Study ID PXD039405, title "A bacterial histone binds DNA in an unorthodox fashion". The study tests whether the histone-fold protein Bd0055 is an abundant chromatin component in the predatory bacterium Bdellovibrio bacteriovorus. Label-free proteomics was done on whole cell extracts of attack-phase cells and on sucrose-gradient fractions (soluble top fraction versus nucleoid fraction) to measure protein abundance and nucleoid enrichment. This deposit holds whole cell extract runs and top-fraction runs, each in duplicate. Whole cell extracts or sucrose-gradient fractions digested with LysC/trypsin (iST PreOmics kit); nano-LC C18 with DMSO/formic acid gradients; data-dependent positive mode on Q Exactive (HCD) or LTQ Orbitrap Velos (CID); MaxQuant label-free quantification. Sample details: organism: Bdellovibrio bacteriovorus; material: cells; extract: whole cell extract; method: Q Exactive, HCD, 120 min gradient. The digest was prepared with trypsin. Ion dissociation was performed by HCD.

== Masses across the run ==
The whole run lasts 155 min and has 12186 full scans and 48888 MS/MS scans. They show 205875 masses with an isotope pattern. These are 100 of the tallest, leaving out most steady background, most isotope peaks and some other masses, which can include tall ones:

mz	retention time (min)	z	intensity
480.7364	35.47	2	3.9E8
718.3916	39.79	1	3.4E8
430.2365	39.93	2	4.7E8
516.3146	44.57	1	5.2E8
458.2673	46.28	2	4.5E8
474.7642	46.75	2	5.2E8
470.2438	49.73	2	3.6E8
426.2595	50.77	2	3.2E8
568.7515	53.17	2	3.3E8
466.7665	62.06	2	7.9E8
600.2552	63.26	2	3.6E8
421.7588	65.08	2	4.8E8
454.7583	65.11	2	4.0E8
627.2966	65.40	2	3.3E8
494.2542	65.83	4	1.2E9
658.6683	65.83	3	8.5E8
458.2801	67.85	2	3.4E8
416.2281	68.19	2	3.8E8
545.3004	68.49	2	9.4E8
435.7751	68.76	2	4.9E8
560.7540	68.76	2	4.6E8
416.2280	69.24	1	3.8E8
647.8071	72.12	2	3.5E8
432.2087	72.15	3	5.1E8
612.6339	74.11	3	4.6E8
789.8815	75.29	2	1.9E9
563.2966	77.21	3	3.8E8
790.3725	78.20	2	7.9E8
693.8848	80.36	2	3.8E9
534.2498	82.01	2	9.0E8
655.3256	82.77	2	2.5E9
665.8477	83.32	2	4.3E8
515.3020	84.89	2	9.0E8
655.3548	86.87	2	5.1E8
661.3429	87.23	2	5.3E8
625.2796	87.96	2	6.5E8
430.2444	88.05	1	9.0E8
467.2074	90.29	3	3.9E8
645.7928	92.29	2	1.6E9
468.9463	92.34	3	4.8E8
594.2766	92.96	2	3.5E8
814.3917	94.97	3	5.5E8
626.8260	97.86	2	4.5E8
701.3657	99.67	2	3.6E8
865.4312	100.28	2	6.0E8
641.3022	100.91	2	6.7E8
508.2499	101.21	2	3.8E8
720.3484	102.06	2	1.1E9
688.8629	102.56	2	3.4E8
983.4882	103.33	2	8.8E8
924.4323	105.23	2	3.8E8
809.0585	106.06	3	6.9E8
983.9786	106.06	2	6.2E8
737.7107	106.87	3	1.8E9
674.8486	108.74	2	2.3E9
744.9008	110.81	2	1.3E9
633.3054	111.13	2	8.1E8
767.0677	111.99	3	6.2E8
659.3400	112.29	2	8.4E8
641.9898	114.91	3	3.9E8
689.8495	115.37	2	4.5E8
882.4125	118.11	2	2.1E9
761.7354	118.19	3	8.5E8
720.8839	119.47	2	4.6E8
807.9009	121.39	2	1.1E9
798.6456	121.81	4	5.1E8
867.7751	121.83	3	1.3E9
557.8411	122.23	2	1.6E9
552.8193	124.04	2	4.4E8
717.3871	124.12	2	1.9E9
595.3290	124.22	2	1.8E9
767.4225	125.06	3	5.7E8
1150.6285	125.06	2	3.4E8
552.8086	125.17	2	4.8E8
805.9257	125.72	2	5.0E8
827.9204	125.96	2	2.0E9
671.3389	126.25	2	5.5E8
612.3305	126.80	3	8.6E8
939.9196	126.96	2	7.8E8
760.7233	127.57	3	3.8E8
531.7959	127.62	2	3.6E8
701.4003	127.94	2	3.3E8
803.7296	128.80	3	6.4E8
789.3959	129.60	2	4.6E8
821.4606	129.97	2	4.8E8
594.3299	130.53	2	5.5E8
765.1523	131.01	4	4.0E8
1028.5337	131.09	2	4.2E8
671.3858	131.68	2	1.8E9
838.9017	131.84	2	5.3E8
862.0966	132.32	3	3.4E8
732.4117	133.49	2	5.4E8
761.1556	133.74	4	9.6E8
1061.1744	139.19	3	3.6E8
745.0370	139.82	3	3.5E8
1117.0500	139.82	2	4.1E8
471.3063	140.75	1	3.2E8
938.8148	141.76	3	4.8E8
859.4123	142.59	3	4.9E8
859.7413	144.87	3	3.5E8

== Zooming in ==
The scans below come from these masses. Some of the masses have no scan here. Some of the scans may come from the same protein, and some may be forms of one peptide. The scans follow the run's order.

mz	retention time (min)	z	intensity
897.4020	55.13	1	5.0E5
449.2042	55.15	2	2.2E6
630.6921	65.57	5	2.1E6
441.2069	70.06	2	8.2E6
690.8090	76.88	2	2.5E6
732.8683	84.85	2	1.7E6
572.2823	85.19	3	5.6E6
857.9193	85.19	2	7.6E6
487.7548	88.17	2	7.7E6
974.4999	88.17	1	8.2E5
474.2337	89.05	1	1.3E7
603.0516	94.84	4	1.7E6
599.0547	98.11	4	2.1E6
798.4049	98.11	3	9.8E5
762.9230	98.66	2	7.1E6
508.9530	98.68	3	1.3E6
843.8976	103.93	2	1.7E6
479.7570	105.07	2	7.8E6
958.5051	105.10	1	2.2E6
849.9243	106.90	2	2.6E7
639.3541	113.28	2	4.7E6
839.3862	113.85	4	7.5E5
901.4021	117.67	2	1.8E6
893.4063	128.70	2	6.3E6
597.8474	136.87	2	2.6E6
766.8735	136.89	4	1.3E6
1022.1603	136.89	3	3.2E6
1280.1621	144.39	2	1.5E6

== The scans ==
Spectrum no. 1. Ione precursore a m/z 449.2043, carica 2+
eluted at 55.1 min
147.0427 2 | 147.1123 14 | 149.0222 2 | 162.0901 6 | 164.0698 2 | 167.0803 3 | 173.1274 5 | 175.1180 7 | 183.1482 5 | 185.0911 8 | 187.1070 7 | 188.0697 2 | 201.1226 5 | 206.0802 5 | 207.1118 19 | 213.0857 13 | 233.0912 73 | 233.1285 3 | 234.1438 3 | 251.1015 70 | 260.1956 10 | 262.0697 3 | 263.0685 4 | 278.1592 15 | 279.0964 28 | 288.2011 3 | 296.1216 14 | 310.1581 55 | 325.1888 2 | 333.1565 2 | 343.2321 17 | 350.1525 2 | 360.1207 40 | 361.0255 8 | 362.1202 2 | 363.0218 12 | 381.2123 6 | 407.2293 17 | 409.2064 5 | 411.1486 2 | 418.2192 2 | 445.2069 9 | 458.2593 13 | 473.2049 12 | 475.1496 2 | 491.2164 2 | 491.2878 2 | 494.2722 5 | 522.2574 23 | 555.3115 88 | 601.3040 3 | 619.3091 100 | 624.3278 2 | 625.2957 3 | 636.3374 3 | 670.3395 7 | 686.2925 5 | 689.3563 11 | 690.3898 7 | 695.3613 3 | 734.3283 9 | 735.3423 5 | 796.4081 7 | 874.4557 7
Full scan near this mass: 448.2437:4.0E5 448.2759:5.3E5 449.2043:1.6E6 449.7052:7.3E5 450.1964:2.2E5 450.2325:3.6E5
What it could be:
* YDPDM(+15.99)LK [99%]
Protein: HD-GYP hydrolase domain containing protein (Bd2325, Q6MKR0)
What each peak is:
- y1, 147.1123
- a2, 251.1015
- y2, 260.1956
- y5-CH4SO^2, 278.1592
- b2, 279.0964
- y5^2, 310.1581
- y3-CH4SO, 343.2321
- PDM(+15.99) internal, 360.1207
- y3, 407.2293
- y4-CH4SO, 458.2593
- PDM(+15.99)L internal, 473.2049
- DPDM(+15.99) internal, 475.1496
- y4, 522.2574
- y5-CH4SO, 555.3115
- y5-H2O, 601.3040
- y5, 619.3091
- y6-CH4SO, 670.3395
- y6, 734.3283

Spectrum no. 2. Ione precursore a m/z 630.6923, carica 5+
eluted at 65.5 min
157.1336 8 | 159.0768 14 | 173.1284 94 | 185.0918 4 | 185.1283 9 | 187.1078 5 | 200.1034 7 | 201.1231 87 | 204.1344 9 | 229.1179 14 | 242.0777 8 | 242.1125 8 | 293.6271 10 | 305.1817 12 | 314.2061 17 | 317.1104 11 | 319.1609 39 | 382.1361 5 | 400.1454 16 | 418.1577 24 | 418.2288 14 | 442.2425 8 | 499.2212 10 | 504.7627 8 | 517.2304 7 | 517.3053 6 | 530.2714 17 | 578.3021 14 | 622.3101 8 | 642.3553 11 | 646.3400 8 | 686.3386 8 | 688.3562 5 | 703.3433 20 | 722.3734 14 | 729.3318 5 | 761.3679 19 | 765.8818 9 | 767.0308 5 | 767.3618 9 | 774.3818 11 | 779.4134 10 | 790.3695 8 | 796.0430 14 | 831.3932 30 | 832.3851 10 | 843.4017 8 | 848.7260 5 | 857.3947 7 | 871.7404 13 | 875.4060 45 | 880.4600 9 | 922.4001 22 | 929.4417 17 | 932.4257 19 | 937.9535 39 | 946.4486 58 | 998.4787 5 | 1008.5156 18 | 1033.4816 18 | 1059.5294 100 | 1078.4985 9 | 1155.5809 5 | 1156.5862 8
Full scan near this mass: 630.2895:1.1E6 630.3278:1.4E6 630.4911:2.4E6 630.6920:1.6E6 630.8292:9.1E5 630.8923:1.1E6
What it could be:
* TGGSDVSGTSTDAHPFTGTSEFGATHSLHGTK with an M+2 precursor [90%]
Protein: Probable acyl-CoA dehydrogenase (Bd2924, Q6MJ59)
What each peak is:
- b2, 159.0768
- y3, 305.1817
- GGSD internal, 317.1104
- b5-H2O, 400.1454
- b5, 418.1577
- y4, 442.2425
- b6-H2O, 499.2212
- y10^2, 504.7627
- b6, 517.2304
- y11^2, 578.3021
- y6, 642.3553
- y13^2, 686.3386
- y22^3, 767.0308
- y22^3 isotope, 767.3618
- y7, 779.4134
- y23^3, 796.0430
- y25^3, 848.7260
- y8, 880.4600
- y18-NH3^2, 929.4417
- y18^2, 937.9535
- y10, 1008.5156
- y20-NH3^2, 1033.4816
- y11, 1155.5809
- y11 isotope, 1156.5862

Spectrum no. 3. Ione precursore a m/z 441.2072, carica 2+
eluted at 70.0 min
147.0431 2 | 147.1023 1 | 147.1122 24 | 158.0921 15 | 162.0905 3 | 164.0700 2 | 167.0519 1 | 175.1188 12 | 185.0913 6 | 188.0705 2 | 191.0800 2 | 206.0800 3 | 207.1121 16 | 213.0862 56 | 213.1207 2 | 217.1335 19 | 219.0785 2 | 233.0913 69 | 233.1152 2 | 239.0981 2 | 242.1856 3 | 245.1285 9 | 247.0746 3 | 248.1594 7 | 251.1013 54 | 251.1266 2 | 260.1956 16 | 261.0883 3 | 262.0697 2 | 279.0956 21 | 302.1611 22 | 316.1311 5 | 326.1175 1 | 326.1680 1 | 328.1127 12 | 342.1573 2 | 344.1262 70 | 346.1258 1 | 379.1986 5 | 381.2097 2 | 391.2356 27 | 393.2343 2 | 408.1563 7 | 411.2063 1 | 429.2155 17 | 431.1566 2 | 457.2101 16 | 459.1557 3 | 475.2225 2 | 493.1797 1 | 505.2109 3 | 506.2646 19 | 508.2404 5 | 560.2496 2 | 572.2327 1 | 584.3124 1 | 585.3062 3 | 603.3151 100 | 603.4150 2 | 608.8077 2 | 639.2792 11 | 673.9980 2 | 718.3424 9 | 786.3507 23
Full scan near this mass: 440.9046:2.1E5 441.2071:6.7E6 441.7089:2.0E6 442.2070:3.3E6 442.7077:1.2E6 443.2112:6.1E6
Compared with scan 1, the neutral mass is about 15.99 Da lighter. Recurring here: that scan's b2, y1 and y2. Moved by the same mass, divided by the ion's charge: that scan's y3 to 391.2356, y4 to 506.2646, y5 to 603.3151, y5^2 to 302.1611, y6 to 718.3424.
What it could be:
* YDPDMLK [99%]
Protein: HD-GYP hydrolase domain containing protein (Bd2325, Q6MKR0)
What each peak is:
- y1, 147.1122
- DP-CO internal, 185.0913
- DP internal, 213.0862
- DM-CO internal, 219.0785
- y2-H2O, 242.1856
- ML internal, 245.1285
- DM internal, 247.0746
- a2, 251.1013
- y2, 260.1956
- b2-H2O, 261.0883
- b2, 279.0956
- y5^2, 302.1611
- DPD internal, 328.1127
- PDM internal, 344.1262
- y3, 391.2356
- PDML internal, 457.2101
- DPDM internal, 459.1557
- y4, 506.2646
- y5-H2O, 585.3062
- y5, 603.3151
- y6, 718.3424

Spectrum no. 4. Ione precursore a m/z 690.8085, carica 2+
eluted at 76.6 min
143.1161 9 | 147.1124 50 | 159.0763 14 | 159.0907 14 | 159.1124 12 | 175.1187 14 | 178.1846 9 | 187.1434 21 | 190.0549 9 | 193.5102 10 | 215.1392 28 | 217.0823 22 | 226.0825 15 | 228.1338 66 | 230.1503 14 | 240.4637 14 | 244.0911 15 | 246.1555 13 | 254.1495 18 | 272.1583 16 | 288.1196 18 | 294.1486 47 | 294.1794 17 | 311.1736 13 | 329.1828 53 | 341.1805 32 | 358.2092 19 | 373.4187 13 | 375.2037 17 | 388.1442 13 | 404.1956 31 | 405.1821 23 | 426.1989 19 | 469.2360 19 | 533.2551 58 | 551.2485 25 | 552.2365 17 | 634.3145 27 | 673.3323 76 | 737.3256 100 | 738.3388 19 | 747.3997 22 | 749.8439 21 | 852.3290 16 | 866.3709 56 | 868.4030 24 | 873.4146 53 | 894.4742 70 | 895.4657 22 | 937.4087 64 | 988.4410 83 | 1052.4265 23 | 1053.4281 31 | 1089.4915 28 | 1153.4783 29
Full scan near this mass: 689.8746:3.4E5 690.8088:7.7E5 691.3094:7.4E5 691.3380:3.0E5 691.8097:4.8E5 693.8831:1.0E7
What it could be:
* GGLTDAEWEQM(+15.99)K [99%]
Protein: HD-GYP hydrolase domain containing protein (Bd2325, Q6MKR0)
What each peak is:
- y1, 147.1124
- Imm-W, 159.0907
- b3, 228.1338
- y2-CH4SO, 230.1503
- GLT-H2O internal, 254.1495
- GLT internal, 272.1583
- TDA internal, 288.1196
- y2, 294.1486
- b4-H2O, 311.1736
- b4, 329.1828
- y3-CH4SO, 358.2092
- y3-H2O, 404.1956
- y3-NH3, 405.1821
- b5-H2O, 426.1989
- y4, 551.2485
- y5-CH4SO, 673.3323
- y5, 737.3256
- y6, 866.3709
- y7-CH4SO, 873.4146
- y7, 937.4087
- y8-CH4SO, 988.4410
- y8, 1052.4265
- y9, 1153.4783

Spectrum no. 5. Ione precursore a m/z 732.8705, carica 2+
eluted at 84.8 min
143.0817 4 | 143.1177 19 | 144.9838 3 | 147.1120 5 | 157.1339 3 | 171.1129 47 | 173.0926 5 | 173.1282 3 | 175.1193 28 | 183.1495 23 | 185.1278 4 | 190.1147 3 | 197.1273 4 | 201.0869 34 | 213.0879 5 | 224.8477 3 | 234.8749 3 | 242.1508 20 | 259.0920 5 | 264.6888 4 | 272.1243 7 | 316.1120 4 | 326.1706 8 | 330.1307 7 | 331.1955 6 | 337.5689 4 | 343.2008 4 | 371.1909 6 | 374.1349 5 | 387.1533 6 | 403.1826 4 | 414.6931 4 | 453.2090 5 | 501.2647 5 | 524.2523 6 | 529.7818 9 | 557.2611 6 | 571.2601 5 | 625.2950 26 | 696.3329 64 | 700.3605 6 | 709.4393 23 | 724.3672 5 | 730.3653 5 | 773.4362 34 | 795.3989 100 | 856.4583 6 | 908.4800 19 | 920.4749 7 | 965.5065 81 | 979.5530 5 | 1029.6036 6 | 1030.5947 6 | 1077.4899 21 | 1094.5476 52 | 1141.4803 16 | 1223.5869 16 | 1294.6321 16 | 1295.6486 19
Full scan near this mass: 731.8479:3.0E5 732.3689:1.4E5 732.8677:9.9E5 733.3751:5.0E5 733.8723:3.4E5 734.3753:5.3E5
What it could be:
* VAAEEGIVATAYDR [99%]
Protein: Probable acyl-CoA dehydrogenase (Bd2924, Q6MJ59)
What each peak is:
- AA internal, 143.0817
- a2, 143.1177
- b2, 171.1129
- AT internal, 173.0926
- y1, 175.1193
- AE internal, 201.0869
- b3, 242.1508
- EE internal, 259.0920
- AAE internal, 272.1243
- EEG internal, 316.1120
- AEE internal, 330.1307
- a4, 343.2008
- b4, 371.1909
- AEEG internal, 387.1533
- y3, 453.2090
- y4, 524.2523
- b6, 557.2611
- y5, 625.2950
- y6, 696.3329
- precursor-NH3^2, 724.3672
- y7, 795.3989
- y8, 908.4800
- y9, 965.5065
- y10, 1094.5476
- y11, 1223.5869
- y12, 1294.6321

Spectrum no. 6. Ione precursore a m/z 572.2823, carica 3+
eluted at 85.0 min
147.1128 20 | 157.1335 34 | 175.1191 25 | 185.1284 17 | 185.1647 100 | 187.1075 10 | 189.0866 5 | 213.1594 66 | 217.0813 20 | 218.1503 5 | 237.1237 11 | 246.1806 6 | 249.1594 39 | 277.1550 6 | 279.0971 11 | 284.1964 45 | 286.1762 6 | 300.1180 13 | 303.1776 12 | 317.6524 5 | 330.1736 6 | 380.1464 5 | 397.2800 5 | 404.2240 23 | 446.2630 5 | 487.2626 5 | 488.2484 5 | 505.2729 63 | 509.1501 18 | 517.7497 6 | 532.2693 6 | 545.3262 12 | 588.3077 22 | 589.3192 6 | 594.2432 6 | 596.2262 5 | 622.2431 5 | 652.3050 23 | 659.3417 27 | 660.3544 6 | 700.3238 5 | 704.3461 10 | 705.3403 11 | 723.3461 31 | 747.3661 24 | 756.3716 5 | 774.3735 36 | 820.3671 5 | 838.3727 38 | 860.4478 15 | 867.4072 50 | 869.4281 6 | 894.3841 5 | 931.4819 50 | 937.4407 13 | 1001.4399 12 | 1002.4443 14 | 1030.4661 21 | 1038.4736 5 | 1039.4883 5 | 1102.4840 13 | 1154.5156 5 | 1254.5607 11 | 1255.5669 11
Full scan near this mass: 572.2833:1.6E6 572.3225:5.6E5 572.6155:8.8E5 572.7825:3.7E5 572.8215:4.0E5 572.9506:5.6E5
What it could be:
* IVAITDTYDAM(+15.99)TTQR [99%]
Protein: HD-GYP hydrolase domain containing protein (Bd2325, Q6MKR0)
What each peak is:
- AI-CO internal, 157.1335
- y1, 175.1191
- AI internal, 185.1284
- a2, 185.1647
- TD-CO internal, 189.0866
- b2, 213.1594
- TD internal, 217.0813
- YD internal, 279.0971
- b3, 284.1964
- AIT internal, 286.1762
- y2, 303.1776
- y5-H2O^2, 317.6524
- DTY internal, 380.1464
- b4, 397.2800
- y3, 404.2240
- y4-H2O, 487.2626
- y4-NH3, 488.2484
- y4, 505.2729
- y5-CH4SO, 588.3077
- y5, 652.3050
- y6-H2O, 705.3403
- y6, 723.3461
- y7-CH4SO, 774.3735
- y7-H2O, 820.3671
- y7, 838.3727
- y8-CH4SO, 937.4407
- y8, 1001.4399
- y8 isotope, 1002.4443
- y9, 1102.4840
- y11-CH4SO, 1254.5607
- y11-CH4SO isotope, 1255.5669

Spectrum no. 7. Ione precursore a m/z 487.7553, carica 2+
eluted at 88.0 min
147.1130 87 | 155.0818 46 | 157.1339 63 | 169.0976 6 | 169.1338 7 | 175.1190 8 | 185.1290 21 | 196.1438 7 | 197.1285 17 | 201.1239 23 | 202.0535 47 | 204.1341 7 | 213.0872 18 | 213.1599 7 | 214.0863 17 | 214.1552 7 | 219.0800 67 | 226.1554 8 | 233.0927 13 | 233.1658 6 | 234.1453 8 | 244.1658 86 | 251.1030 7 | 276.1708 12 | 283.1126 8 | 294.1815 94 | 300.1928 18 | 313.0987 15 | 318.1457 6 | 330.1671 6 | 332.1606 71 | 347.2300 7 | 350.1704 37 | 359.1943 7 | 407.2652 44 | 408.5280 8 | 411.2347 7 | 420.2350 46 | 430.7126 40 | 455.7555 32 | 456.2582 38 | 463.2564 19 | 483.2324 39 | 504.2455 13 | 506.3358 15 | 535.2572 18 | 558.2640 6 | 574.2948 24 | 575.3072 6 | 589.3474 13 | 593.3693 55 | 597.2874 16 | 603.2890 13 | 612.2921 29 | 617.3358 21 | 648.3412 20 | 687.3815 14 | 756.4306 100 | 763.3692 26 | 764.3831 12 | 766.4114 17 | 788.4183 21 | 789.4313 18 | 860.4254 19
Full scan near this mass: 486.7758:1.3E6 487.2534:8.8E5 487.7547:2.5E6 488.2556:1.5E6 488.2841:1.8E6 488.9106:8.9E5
What it could be:
* AM(+15.99)YSVLFK [99%]
Protein: HD-GYP hydrolase domain containing protein (Bd2325, Q6MKR0)
What each peak is:
- y1, 147.1130
- b2-CH4SO, 155.0818
- b2, 219.0800
- y2-H2O, 276.1708
- y2, 294.1815
- SVL internal, 300.1928
- b3-CH4SO, 318.1457
- YSV-H2O internal, 332.1606
- YSV internal, 350.1704
- y3, 407.2652
- precursor-CH4SO^2, 455.7555
- YSVL internal, 463.2564
- b5-CH4SO, 504.2455
- y4, 506.3358
- y5, 593.3693
- y6, 756.4306

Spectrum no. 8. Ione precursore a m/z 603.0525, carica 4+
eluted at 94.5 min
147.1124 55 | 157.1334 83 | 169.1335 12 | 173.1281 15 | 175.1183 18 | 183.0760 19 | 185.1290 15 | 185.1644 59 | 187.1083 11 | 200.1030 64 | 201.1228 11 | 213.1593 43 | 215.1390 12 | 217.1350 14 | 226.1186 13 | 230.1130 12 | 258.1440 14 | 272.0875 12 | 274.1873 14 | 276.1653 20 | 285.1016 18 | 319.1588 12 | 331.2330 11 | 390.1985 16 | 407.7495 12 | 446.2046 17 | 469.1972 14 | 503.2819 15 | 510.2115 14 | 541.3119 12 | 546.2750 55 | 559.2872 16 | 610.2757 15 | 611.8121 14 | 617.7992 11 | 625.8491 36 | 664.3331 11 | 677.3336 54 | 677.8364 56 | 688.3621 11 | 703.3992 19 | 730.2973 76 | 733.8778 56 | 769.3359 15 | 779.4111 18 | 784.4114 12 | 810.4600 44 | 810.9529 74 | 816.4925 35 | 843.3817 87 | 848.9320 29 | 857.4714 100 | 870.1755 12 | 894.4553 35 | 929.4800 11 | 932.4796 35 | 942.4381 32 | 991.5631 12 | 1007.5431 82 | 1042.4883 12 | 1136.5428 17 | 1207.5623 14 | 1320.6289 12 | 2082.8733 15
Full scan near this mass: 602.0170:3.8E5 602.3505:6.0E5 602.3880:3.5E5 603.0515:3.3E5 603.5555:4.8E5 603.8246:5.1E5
What it could be:
* M(+15.99)HPQYGLVIMNNHPNISDAIK with an M+1 precursor [98%]
Protein: HD-GYP hydrolase domain containing protein (Bd2325, Q6MKR0)
What each peak is:
- y1, 147.1124
- y5-H2O^2, 258.1440
- b2, 285.1016
- y3, 331.2330
- PQYG internal, 446.2046
- b4, 510.2115
- y10-NH3^2, 546.2750
- PQYGL internal, 559.2872
- y11^2, 611.8121
- y12^2, 677.3336
- y12^2 isotope, 677.8364
- b6, 730.2973
- y13^2, 733.8778
- b7, 843.3817
- y8, 857.4714
- b8, 942.4381

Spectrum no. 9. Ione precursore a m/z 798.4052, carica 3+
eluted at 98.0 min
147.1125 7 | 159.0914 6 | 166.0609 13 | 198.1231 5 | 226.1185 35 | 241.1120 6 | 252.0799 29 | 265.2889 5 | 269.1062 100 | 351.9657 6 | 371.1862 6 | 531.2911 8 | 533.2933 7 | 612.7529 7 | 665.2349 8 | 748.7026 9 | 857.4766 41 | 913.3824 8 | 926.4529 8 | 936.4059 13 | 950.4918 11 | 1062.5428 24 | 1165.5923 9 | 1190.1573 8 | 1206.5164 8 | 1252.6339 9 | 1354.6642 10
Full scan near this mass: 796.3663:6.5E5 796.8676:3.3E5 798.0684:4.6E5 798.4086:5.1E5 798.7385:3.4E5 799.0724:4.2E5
What it could be:
* MHPQYGLVIMNNHPNISDAIK with an M+1 precursor [90%]
Protein: HD-GYP hydrolase domain containing protein (Bd2325, Q6MKR0)
What each peak is:
- y1, 147.1125
- PQ-CO internal, 198.1231
- PQ internal, 226.1185
- a2, 241.1120
- b2, 269.1062
- y5, 533.2933
- y8, 857.4766
- b8, 926.4529
- y19^2, 1062.5428

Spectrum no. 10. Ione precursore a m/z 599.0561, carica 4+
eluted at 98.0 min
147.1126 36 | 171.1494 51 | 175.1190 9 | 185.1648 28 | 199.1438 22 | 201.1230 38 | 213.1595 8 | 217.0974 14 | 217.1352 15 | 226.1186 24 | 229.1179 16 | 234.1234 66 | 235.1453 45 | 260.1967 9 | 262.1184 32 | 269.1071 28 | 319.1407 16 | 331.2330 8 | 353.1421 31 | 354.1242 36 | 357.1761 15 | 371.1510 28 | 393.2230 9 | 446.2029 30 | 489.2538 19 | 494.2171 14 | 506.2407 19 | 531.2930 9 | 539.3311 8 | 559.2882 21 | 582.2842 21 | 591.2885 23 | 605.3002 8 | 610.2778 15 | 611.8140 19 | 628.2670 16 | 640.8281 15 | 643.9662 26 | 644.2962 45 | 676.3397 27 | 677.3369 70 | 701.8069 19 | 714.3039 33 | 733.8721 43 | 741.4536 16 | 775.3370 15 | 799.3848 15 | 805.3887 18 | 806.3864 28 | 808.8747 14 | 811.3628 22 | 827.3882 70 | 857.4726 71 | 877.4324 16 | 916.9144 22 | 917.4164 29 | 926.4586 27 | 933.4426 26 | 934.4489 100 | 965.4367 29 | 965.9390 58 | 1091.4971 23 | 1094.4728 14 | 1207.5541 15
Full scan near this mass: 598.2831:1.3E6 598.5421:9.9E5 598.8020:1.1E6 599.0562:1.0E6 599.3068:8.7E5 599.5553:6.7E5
What it could be:
* MHPQYGLVIMNNHPNISDAIK with an M+1 precursor [99%]
Protein: HD-GYP hydrolase domain containing protein (Bd2325, Q6MKR0)
What each peak is:
- y1, 147.1126
- y2, 260.1967
- b2, 269.1071
- y3, 331.2330
- PQYG internal, 446.2029
- y9-NH3^2, 489.2538
- b4, 494.2171
- PQYGL internal, 559.2882
- y11^2, 611.8140
- y12^2, 677.3369
- b6, 714.3039
- y13^2, 733.8721
- b7, 827.3882
- y8, 857.4726
- b8, 926.4586

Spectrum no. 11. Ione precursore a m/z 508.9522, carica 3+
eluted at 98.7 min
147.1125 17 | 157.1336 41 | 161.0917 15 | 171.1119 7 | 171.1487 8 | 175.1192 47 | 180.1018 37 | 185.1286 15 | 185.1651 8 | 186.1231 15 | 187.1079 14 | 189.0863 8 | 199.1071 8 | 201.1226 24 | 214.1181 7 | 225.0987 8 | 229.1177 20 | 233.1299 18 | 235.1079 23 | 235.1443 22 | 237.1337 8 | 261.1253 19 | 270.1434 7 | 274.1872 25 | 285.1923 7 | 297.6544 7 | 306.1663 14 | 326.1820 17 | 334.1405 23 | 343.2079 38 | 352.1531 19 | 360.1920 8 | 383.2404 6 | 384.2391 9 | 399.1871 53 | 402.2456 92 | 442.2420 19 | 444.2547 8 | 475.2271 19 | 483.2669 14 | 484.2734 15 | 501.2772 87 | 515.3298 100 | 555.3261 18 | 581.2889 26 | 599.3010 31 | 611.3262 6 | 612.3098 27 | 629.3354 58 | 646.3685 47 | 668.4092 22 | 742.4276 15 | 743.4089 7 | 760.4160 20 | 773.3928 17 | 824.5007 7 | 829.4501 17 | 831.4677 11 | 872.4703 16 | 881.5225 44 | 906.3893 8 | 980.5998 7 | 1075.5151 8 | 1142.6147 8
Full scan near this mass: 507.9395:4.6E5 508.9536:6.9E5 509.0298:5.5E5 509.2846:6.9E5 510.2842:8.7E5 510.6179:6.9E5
What it could be:
* ALPTAELSLQGTPAR [99%]
Protein: Probable acyl-CoA dehydrogenase (Bd2924, Q6MJ59)
What each peak is:
- a2, 157.1336
- y1, 175.1192
- b2, 185.1286
- y4-NH3^2, 214.1181
- PTA internal, 270.1434
- y6-H2O^2, 306.1663
- y3-NH3, 326.1820
- y3, 343.2079
- PTAE internal, 399.1871
- y4, 444.2547
- y5-H2O, 483.2669
- y5, 501.2772
- PTAELS internal, 599.3010
- y6-H2O, 611.3262
- y6-NH3, 612.3098
- y6, 629.3354
- y7, 742.4276
- y8, 829.4501
- y11, 1142.6147
Further peaks fit a co-eluting peptide: TSYVEDANMLQVR [z=3] - b2 189.0863, y2 274.1872, y3 402.2456, y4 515.3298, y5 646.3685, y6 760.4160, y9 1075.5151

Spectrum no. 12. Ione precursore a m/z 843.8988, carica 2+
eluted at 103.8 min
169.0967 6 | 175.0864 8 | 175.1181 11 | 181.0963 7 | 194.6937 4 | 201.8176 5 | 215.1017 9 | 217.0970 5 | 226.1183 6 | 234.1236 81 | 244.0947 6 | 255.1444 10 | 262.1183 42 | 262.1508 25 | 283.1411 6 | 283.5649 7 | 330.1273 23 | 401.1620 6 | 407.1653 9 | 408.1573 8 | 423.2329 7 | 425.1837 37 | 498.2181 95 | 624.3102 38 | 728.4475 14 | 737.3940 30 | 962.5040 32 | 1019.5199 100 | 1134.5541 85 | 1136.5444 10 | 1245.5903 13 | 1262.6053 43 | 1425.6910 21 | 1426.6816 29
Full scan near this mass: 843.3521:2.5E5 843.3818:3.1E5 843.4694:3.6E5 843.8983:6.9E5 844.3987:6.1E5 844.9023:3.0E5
What it could be:
* NFYQDGPQLSNTFR [99%]
Protein: Probable acyl-CoA dehydrogenase (Bd2924, Q6MJ59)
What each peak is:
- y1, 175.1181
- PQ internal, 226.1183
- a2, 234.1236
- QD internal, 244.0947
- b2, 262.1183
- GPQ internal, 283.1411
- b3-H2O, 407.1653
- b3-NH3, 408.1573
- y3, 423.2329
- b3, 425.1837
- y5, 624.3102
- y6, 737.3940
- y8, 962.5040
- y9, 1019.5199
- y10, 1134.5541
- y11-NH3, 1245.5903
- y11, 1262.6053
- y12, 1425.6910

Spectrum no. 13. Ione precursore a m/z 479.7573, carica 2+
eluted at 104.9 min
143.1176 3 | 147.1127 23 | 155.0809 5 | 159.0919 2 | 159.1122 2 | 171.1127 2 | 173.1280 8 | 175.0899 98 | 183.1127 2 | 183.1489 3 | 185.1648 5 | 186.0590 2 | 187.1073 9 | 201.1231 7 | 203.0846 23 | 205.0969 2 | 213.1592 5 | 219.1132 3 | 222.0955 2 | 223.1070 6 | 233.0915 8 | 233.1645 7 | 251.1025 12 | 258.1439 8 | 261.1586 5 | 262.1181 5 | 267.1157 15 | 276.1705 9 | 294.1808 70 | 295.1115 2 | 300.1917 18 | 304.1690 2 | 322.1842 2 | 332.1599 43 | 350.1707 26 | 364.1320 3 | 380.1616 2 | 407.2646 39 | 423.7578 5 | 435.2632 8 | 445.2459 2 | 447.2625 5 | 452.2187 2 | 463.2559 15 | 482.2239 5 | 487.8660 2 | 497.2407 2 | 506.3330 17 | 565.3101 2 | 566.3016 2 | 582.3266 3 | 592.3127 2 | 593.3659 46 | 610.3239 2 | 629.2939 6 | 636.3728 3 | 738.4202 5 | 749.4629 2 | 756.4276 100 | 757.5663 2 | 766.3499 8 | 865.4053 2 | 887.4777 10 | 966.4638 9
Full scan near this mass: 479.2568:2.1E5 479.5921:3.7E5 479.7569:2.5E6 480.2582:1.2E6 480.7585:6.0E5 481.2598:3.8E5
Relative to scan 7, the neutral mass is about 16.00 Da lighter. Shared peaks include that scan's y1, y2, y3, y4, y5 and y6. Moved by the same mass: scan 7's b2 to 203.0846.
What it could be:
* AMYSVLFK [99%]
Protein: HD-GYP hydrolase domain containing protein (Bd2325, Q6MKR0)
What each peak is:
- y1, 147.1127
- SV-CO internal, 159.1122
- a2, 175.0899
- VL-CO internal, 185.1648
- SV internal, 187.1073
- b2, 203.0846
- VL internal, 213.1592
- YS-CO internal, 223.1070
- YS-H2O internal, 233.0915
- LF-CO internal, 233.1645
- YS internal, 251.1025
- LF internal, 261.1586
- MY-CO internal, 267.1157
- y2-H2O, 276.1705
- y2, 294.1808
- MY internal, 295.1115
- SVL internal, 300.1917
- YSV-H2O internal, 332.1599
- YSV internal, 350.1707
- y3, 407.2646
- SVLF internal, 447.2625
- YSVL internal, 463.2559
- y4, 506.3330
- y5, 593.3659
- y6-H2O, 738.4202
- y6, 756.4276
Further peaks fit a co-eluting peptide: ISGLVTVHFGYDK [z=3] - b2 201.1231, b3 258.1439, y4 482.2239, y5 629.2939, y6 766.3499, y8 966.4638

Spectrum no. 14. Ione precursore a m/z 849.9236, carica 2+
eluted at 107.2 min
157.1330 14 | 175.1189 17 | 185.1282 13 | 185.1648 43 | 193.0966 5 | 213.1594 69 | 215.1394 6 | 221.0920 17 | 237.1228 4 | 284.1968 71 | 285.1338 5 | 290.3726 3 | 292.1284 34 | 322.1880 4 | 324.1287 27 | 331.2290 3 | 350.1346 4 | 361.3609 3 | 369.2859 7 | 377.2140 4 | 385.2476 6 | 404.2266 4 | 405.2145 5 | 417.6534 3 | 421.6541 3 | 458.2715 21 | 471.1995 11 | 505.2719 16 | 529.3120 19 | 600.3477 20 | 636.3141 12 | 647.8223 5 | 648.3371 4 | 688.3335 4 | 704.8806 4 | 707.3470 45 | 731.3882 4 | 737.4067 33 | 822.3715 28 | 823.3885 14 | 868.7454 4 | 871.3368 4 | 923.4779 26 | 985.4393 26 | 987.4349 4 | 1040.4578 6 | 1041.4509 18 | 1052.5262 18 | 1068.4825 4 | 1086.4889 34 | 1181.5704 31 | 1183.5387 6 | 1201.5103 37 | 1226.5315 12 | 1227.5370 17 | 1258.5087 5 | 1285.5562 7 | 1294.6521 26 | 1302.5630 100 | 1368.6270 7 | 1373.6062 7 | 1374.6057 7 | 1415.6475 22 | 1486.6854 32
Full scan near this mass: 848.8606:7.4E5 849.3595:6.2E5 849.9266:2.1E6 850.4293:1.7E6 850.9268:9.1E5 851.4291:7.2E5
Relative to scan 6, the neutral mass is about 15.99 Da lighter. Shared peaks include that scan's b2, b3, y1, y3 and y4. Shifted by that mass: that scan's y5 to 636.3141, y6 to 707.3470, y7 to 822.3715, y8 to 985.4393, y9 to 1086.4889.
What it could be:
* IVAITDTYDAMTTQR [99%]
Protein: HD-GYP hydrolase domain containing protein (Bd2325, Q6MKR0)
What each peak is:
- AI-CO internal, 157.1330
- y1, 175.1189
- AI internal, 185.1282
- a2, 185.1648
- b2, 213.1594
- IT internal, 215.1394
- b3, 284.1968
- YDA internal, 350.1346
- VAIT internal, 385.2476
- y3, 404.2266
- y4, 505.2719
- y5, 636.3141
- y6, 707.3470
- y7, 822.3715
- y8, 985.4393
- y9-H2O, 1068.4825
- y9, 1086.4889
- y10, 1201.5103
- y11, 1302.5630
- y12, 1415.6475
- y13, 1486.6854

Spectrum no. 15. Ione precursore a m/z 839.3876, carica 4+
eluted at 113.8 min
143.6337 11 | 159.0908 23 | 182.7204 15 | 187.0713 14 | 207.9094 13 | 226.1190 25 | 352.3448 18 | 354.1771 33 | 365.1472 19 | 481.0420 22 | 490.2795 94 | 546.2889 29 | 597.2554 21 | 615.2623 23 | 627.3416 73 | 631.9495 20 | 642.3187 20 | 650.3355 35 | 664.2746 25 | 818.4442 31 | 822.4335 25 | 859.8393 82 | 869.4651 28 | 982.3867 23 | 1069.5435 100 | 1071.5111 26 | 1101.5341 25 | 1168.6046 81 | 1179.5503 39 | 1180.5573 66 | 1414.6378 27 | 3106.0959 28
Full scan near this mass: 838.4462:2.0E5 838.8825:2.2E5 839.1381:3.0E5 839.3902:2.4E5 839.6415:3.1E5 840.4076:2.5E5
What it could be:
* AAC(+57.02)FEHHESWAGN(+0.98)GYPQQLVAEEIHPFAR with an M+2 precursor [85%]
* something else [15%]
Protein: HD-GYP hydrolase domain containing protein (Bd2325, Q6MKR0)
What each peak is:
- Imm-W, 159.0908
- PQ internal, 226.1190
- PQQ internal, 354.1771
- y4, 490.2795
- y5, 627.3416
- b15^2, 859.8393
- y7, 869.4651
- b8, 982.3867
- y9, 1069.5435
- y10, 1168.6046

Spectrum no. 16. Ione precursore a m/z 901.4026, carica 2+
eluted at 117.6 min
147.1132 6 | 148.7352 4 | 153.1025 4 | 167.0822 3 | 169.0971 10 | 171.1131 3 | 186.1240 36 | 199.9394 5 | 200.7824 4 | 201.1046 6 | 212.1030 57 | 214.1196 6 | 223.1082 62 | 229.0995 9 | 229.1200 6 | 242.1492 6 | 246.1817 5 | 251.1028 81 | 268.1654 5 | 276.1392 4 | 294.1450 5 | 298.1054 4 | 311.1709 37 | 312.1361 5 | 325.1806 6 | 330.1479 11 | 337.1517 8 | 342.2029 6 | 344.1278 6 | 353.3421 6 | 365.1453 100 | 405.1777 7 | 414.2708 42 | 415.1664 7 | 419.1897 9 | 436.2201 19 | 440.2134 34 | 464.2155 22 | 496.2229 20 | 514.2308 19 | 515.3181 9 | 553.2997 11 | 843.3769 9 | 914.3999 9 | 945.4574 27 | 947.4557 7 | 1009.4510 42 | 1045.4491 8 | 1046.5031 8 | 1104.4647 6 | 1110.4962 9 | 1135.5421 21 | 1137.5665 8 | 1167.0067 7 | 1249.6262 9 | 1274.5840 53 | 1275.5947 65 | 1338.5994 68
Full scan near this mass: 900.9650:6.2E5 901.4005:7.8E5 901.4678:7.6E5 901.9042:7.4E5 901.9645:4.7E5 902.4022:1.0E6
What it could be:
* SYNVPMTPMDAVAMM(+15.99)K [80%]
* SYNVPMTPMDAVAM(+15.99)MK [15%]
Protein: HD-GYP hydrolase domain containing protein (Bd2325, Q6MKR0)
What each peak is (top candidate):
- y1, 147.1132
- a2, 223.1082
- AVA internal, 242.1492
- b2, 251.1028
- y2-H2O, 276.1392
- y2, 294.1450
- NVP internal, 311.1709
- PMT-H2O internal, 312.1361
- PMT internal, 330.1479
- a3, 337.1517
- PMD internal, 344.1278
- b3, 365.1453
- PMDA internal, 415.1664
- a4, 436.2201
- b4, 464.2155
- y4, 496.2229
- PMDAV internal, 514.2308
- y9-CH4SO, 945.4574
- y9, 1009.4510
- y10-CH4SO, 1046.5031
- y10, 1110.4962
- y12, 1338.5994

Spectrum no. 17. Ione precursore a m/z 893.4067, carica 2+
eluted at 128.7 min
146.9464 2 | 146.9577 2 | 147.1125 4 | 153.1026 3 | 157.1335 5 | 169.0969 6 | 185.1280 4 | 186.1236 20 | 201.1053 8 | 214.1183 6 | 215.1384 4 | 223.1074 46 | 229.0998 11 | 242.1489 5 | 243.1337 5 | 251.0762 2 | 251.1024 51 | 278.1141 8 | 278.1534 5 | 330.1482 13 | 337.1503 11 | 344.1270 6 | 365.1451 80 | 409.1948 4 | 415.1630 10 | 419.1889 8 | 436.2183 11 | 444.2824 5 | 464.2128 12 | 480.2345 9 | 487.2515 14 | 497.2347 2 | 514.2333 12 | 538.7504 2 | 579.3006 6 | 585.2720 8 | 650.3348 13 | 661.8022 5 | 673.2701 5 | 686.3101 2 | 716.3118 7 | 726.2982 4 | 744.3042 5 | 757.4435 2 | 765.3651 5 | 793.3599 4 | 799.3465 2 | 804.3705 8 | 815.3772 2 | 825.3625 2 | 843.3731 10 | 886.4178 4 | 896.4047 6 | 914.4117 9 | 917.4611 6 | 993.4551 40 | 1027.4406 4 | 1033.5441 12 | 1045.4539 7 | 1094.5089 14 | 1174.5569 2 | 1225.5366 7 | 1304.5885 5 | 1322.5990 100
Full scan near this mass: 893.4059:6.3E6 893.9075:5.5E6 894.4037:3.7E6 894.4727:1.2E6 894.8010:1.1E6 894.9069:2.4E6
What it could be:
* SYNVPMTPMDAVAMMK [99%]
Protein: HD-GYP hydrolase domain containing protein (Bd2325, Q6MKR0)
What each peak is:
- y1, 147.1125
- NV-CO internal, 186.1236
- PM-CO internal, 201.1053
- NV internal, 214.1183
- a2, 223.1074
- PM internal, 229.0998
- AVA internal, 242.1489
- b2, 251.1024
- YN internal, 278.1141
- y2, 278.1534
- PMT internal, 330.1482
- a3, 337.1503
- PMD internal, 344.1270
- b3, 365.1451
- y3, 409.1948
- PMDA internal, 415.1630
- a4, 436.2183
- b4, 464.2128
- y4, 480.2345
- y9^2, 497.2347
- PMDAV internal, 514.2333
- y10-H2O^2, 538.7504
- y5, 579.3006
- PMDAVA internal, 585.2720
- y6, 650.3348
- y12^2, 661.8022
- PMTPMD internal, 673.2701
- y7, 765.3651
- b7, 793.3599
- y8, 896.4047
- y9, 993.4551
- y10, 1094.5089
- y11, 1225.5366
- y12-H2O, 1304.5885
- y12, 1322.5990

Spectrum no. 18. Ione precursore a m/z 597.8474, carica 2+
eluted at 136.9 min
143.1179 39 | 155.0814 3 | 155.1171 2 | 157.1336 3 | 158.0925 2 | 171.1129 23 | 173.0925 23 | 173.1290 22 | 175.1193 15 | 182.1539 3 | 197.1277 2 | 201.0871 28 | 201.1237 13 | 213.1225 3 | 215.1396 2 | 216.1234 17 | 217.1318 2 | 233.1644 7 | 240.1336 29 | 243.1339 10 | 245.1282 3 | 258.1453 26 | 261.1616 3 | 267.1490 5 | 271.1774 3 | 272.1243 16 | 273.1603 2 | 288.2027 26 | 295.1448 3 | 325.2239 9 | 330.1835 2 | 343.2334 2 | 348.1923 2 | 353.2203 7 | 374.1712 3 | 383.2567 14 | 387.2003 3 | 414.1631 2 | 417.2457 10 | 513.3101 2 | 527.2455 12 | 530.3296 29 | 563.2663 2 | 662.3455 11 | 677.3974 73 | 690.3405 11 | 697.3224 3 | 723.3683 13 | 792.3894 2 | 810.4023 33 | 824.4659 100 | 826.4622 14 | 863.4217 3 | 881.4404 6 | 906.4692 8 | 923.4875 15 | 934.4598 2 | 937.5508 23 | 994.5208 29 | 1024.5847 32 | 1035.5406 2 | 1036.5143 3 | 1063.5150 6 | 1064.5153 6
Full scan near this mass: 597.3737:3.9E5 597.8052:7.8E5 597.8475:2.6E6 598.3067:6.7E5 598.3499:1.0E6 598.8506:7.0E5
What it could be:
* GLSLFFLELR [99%]
Protein: Probable acyl-CoA dehydrogenase (Bd2924, Q6MJ59)
What each peak is:
- a2, 143.1179
- y1-NH3, 158.0925
- b2, 171.1129
- LS-CO internal, 173.1290
- y1, 175.1193
- LS internal, 201.1237
- LE-CO internal, 215.1396
- LF-CO internal, 233.1644
- b3-H2O, 240.1336
- LE internal, 243.1339
- b3, 258.1453
- LF internal, 261.1616
- FF-CO internal, 267.1490
- y2-NH3, 271.1774
- y2, 288.2027
- FF internal, 295.1448
- SLF-H2O internal, 330.1835
- SLF internal, 348.1923
- b4-H2O, 353.2203
- y3, 417.2457
- y4, 530.3296
- y5, 677.3974
- y6, 824.4659
- y7, 937.5508
- y8, 1024.5847

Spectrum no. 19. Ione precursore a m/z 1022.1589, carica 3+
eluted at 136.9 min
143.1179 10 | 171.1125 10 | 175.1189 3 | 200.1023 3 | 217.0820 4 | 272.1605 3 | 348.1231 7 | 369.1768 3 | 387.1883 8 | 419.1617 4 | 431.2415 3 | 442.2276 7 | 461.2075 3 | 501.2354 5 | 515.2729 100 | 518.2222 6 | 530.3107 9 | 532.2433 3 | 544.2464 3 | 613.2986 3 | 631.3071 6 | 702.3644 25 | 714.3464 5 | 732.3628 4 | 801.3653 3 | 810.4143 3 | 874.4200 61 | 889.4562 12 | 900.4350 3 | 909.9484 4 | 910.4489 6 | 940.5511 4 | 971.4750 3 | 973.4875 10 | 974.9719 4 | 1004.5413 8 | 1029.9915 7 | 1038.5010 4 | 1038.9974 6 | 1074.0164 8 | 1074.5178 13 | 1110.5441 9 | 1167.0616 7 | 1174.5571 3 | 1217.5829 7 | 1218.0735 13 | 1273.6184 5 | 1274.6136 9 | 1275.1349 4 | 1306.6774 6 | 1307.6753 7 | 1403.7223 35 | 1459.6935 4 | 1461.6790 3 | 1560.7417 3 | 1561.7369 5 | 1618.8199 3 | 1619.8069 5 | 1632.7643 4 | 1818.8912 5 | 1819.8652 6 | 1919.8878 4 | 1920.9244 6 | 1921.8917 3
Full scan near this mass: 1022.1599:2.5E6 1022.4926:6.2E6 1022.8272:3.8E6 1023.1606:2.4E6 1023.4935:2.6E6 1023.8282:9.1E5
What it could be:
* AVTDMLTWAQEAESQPPVHVPFDPWGR [99%]
Protein: Probable acyl-CoA dehydrogenase (Bd2924, Q6MJ59)
What each peak is:
- a2, 143.1179
- b2, 171.1125
- y1, 175.1189
- AQ internal, 200.1023
- TD internal, 217.0820
- b3, 272.1605
- TDM internal, 348.1231
- b4-H2O, 369.1768
- b4, 387.1883
- PPVH internal, 431.2415
- TDML internal, 461.2075
- y4, 515.2729
- b5, 518.2222
- PPVHV internal, 530.3107
- b6-H2O, 613.2986
- b6, 631.3071
- y12^2, 702.3644
- b7-H2O, 714.3464
- b7, 732.3628
- y7, 874.4200
- b8-H2O, 900.4350
- y16^2, 909.9484
- y16^2 isotope, 910.4489
- y8, 973.4875
- y18-NH3^2, 1029.9915
- y18^2, 1038.5010
- y18^2 isotope, 1038.9974
- y19^2, 1074.0164
- y19^2 isotope, 1074.5178
- y9, 1110.5441
- y20^2, 1167.0616
- y21^2, 1217.5829
- y11, 1306.6774
- y11 isotope, 1307.6753
- y12, 1403.7223
- y14, 1618.8199
- y16, 1818.8912

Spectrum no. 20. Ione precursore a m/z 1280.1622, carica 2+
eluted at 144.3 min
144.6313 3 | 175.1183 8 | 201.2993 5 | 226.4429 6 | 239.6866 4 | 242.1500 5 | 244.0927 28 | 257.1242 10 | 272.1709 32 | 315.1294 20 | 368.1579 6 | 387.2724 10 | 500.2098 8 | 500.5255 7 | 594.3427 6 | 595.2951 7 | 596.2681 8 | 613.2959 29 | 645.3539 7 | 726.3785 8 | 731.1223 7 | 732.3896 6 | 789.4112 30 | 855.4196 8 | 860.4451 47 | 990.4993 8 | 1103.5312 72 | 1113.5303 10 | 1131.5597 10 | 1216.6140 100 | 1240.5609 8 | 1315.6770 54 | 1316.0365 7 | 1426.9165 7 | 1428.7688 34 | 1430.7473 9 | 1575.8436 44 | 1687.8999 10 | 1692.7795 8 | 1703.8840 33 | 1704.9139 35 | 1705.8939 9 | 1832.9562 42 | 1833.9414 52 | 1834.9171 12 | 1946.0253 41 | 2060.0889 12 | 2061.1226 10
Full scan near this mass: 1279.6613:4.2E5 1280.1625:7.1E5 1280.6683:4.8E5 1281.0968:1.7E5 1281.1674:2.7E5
What it could be:
* DQAGQILEQFLVLNEAGSEELVR with an M+1 precursor [99%]
Protein: Probable acyl-CoA dehydrogenase (Bd2924, Q6MJ59)
What each peak is:
- y1, 175.1183
- QI internal, 242.1500
- b2, 244.0927
- QAG internal, 257.1242
- b3, 315.1294
- y3, 387.2724
- b5, 500.2098
- b6-NH3, 596.2681
- b6, 613.2959
- y5, 645.3539
- b7, 726.3785
- y6, 732.3896
- y7, 789.4112
- b8, 855.4196
- y8, 860.4451
- y10, 1103.5312
- b10-NH3, 1113.5303
- y11, 1216.6140
- y12, 1315.6770
- y13, 1428.7688
- y14, 1575.8436
- y15, 1703.8840
- y16, 1832.9562
- y17, 1946.0253

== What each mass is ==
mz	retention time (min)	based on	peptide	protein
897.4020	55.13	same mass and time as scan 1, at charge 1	YDPDM(+15.99)LK	HD-GYP hydrolase domain containing protein (Q6MKR0)
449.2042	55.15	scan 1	YDPDM(+15.99)LK	HD-GYP hydrolase domain containing protein (Q6MKR0)
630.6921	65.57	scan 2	TGGSDVSGTSTDAHPFTGTSEFGATHSLHGTK with an M+2 precursor	Probable acyl-CoA dehydrogenase (Q6MJ59)
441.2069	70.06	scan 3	YDPDMLK	HD-GYP hydrolase domain containing protein (Q6MKR0)
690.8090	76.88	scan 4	GGLTDAEWEQM(+15.99)K	HD-GYP hydrolase domain containing protein (Q6MKR0)
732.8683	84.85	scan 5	VAAEEGIVATAYDR	Probable acyl-CoA dehydrogenase (Q6MJ59)
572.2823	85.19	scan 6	IVAITDTYDAM(+15.99)TTQR	HD-GYP hydrolase domain containing protein (Q6MKR0)
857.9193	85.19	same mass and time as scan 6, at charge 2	IVAITDTYDAM(+15.99)TTQR	HD-GYP hydrolase domain containing protein (Q6MKR0)
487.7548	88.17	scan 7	AM(+15.99)YSVLFK	HD-GYP hydrolase domain containing protein (Q6MKR0)
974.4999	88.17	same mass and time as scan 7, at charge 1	AM(+15.99)YSVLFK	HD-GYP hydrolase domain containing protein (Q6MKR0)
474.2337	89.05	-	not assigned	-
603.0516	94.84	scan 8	M(+15.99)HPQYGLVIMNNHPNISDAIK with an M+1 precursor	HD-GYP hydrolase domain containing protein (Q6MKR0)
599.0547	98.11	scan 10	MHPQYGLVIMNNHPNISDAIK with an M+1 precursor	HD-GYP hydrolase domain containing protein (Q6MKR0)
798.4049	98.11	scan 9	MHPQYGLVIMNNHPNISDAIK with an M+1 precursor	HD-GYP hydrolase domain containing protein (Q6MKR0)
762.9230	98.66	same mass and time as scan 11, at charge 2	ALPTAELSLQGTPAR	Probable acyl-CoA dehydrogenase (Q6MJ59)
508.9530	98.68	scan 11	ALPTAELSLQGTPAR	Probable acyl-CoA dehydrogenase (Q6MJ59)
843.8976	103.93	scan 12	NFYQDGPQLSNTFR	Probable acyl-CoA dehydrogenase (Q6MJ59)
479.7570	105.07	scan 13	AMYSVLFK	HD-GYP hydrolase domain containing protein (Q6MKR0)
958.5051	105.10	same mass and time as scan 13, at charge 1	AMYSVLFK	HD-GYP hydrolase domain containing protein (Q6MKR0)
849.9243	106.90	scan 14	IVAITDTYDAMTTQR	HD-GYP hydrolase domain containing protein (Q6MKR0)
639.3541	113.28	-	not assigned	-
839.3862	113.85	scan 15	AAC(+57.02)FEHHESWAGN(+0.98)GYPQQLVAEEIHPFAR with an M+2 precursor	HD-GYP hydrolase domain containing protein (Q6MKR0)
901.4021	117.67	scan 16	SYNVPMTPMDAVAMM(+15.99)K (site uncertain)	HD-GYP hydrolase domain containing protein (Q6MKR0)
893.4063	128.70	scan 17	SYNVPMTPMDAVAMMK	HD-GYP hydrolase domain containing protein (Q6MKR0)
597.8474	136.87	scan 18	GLSLFFLELR	Probable acyl-CoA dehydrogenase (Q6MJ59)
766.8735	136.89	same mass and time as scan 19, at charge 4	AVTDMLTWAQEAESQPPVHVPFDPWGR	Probable acyl-CoA dehydrogenase (Q6MJ59)
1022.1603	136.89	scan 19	AVTDMLTWAQEAESQPPVHVPFDPWGR	Probable acyl-CoA dehydrogenase (Q6MJ59)
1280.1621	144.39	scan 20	DQAGQILEQFLVLNEAGSEELVR with an M+1 precursor	Probable acyl-CoA dehydrogenase (Q6MJ59)

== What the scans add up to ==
- Scans 1, 3, 4, 6, 7, 8, 9, 10, 13, 14, 15, 16 and 17: 7 peptides of HD-GYP hydrolase domain containing protein (Bd2325, Q6MKR0). These scans cover residues 215-307 and 314-328 of its 332 residues.
- Scans 2, 5, 11, 12, 18, 19 and 20: 7 peptides of Probable acyl-CoA dehydrogenase (Bd2924, Q6MJ59). These scans cover residues 3-16, 48-74, 91-104, 177-208, 234-243, 265-279 and 446-468 of its 505 residues.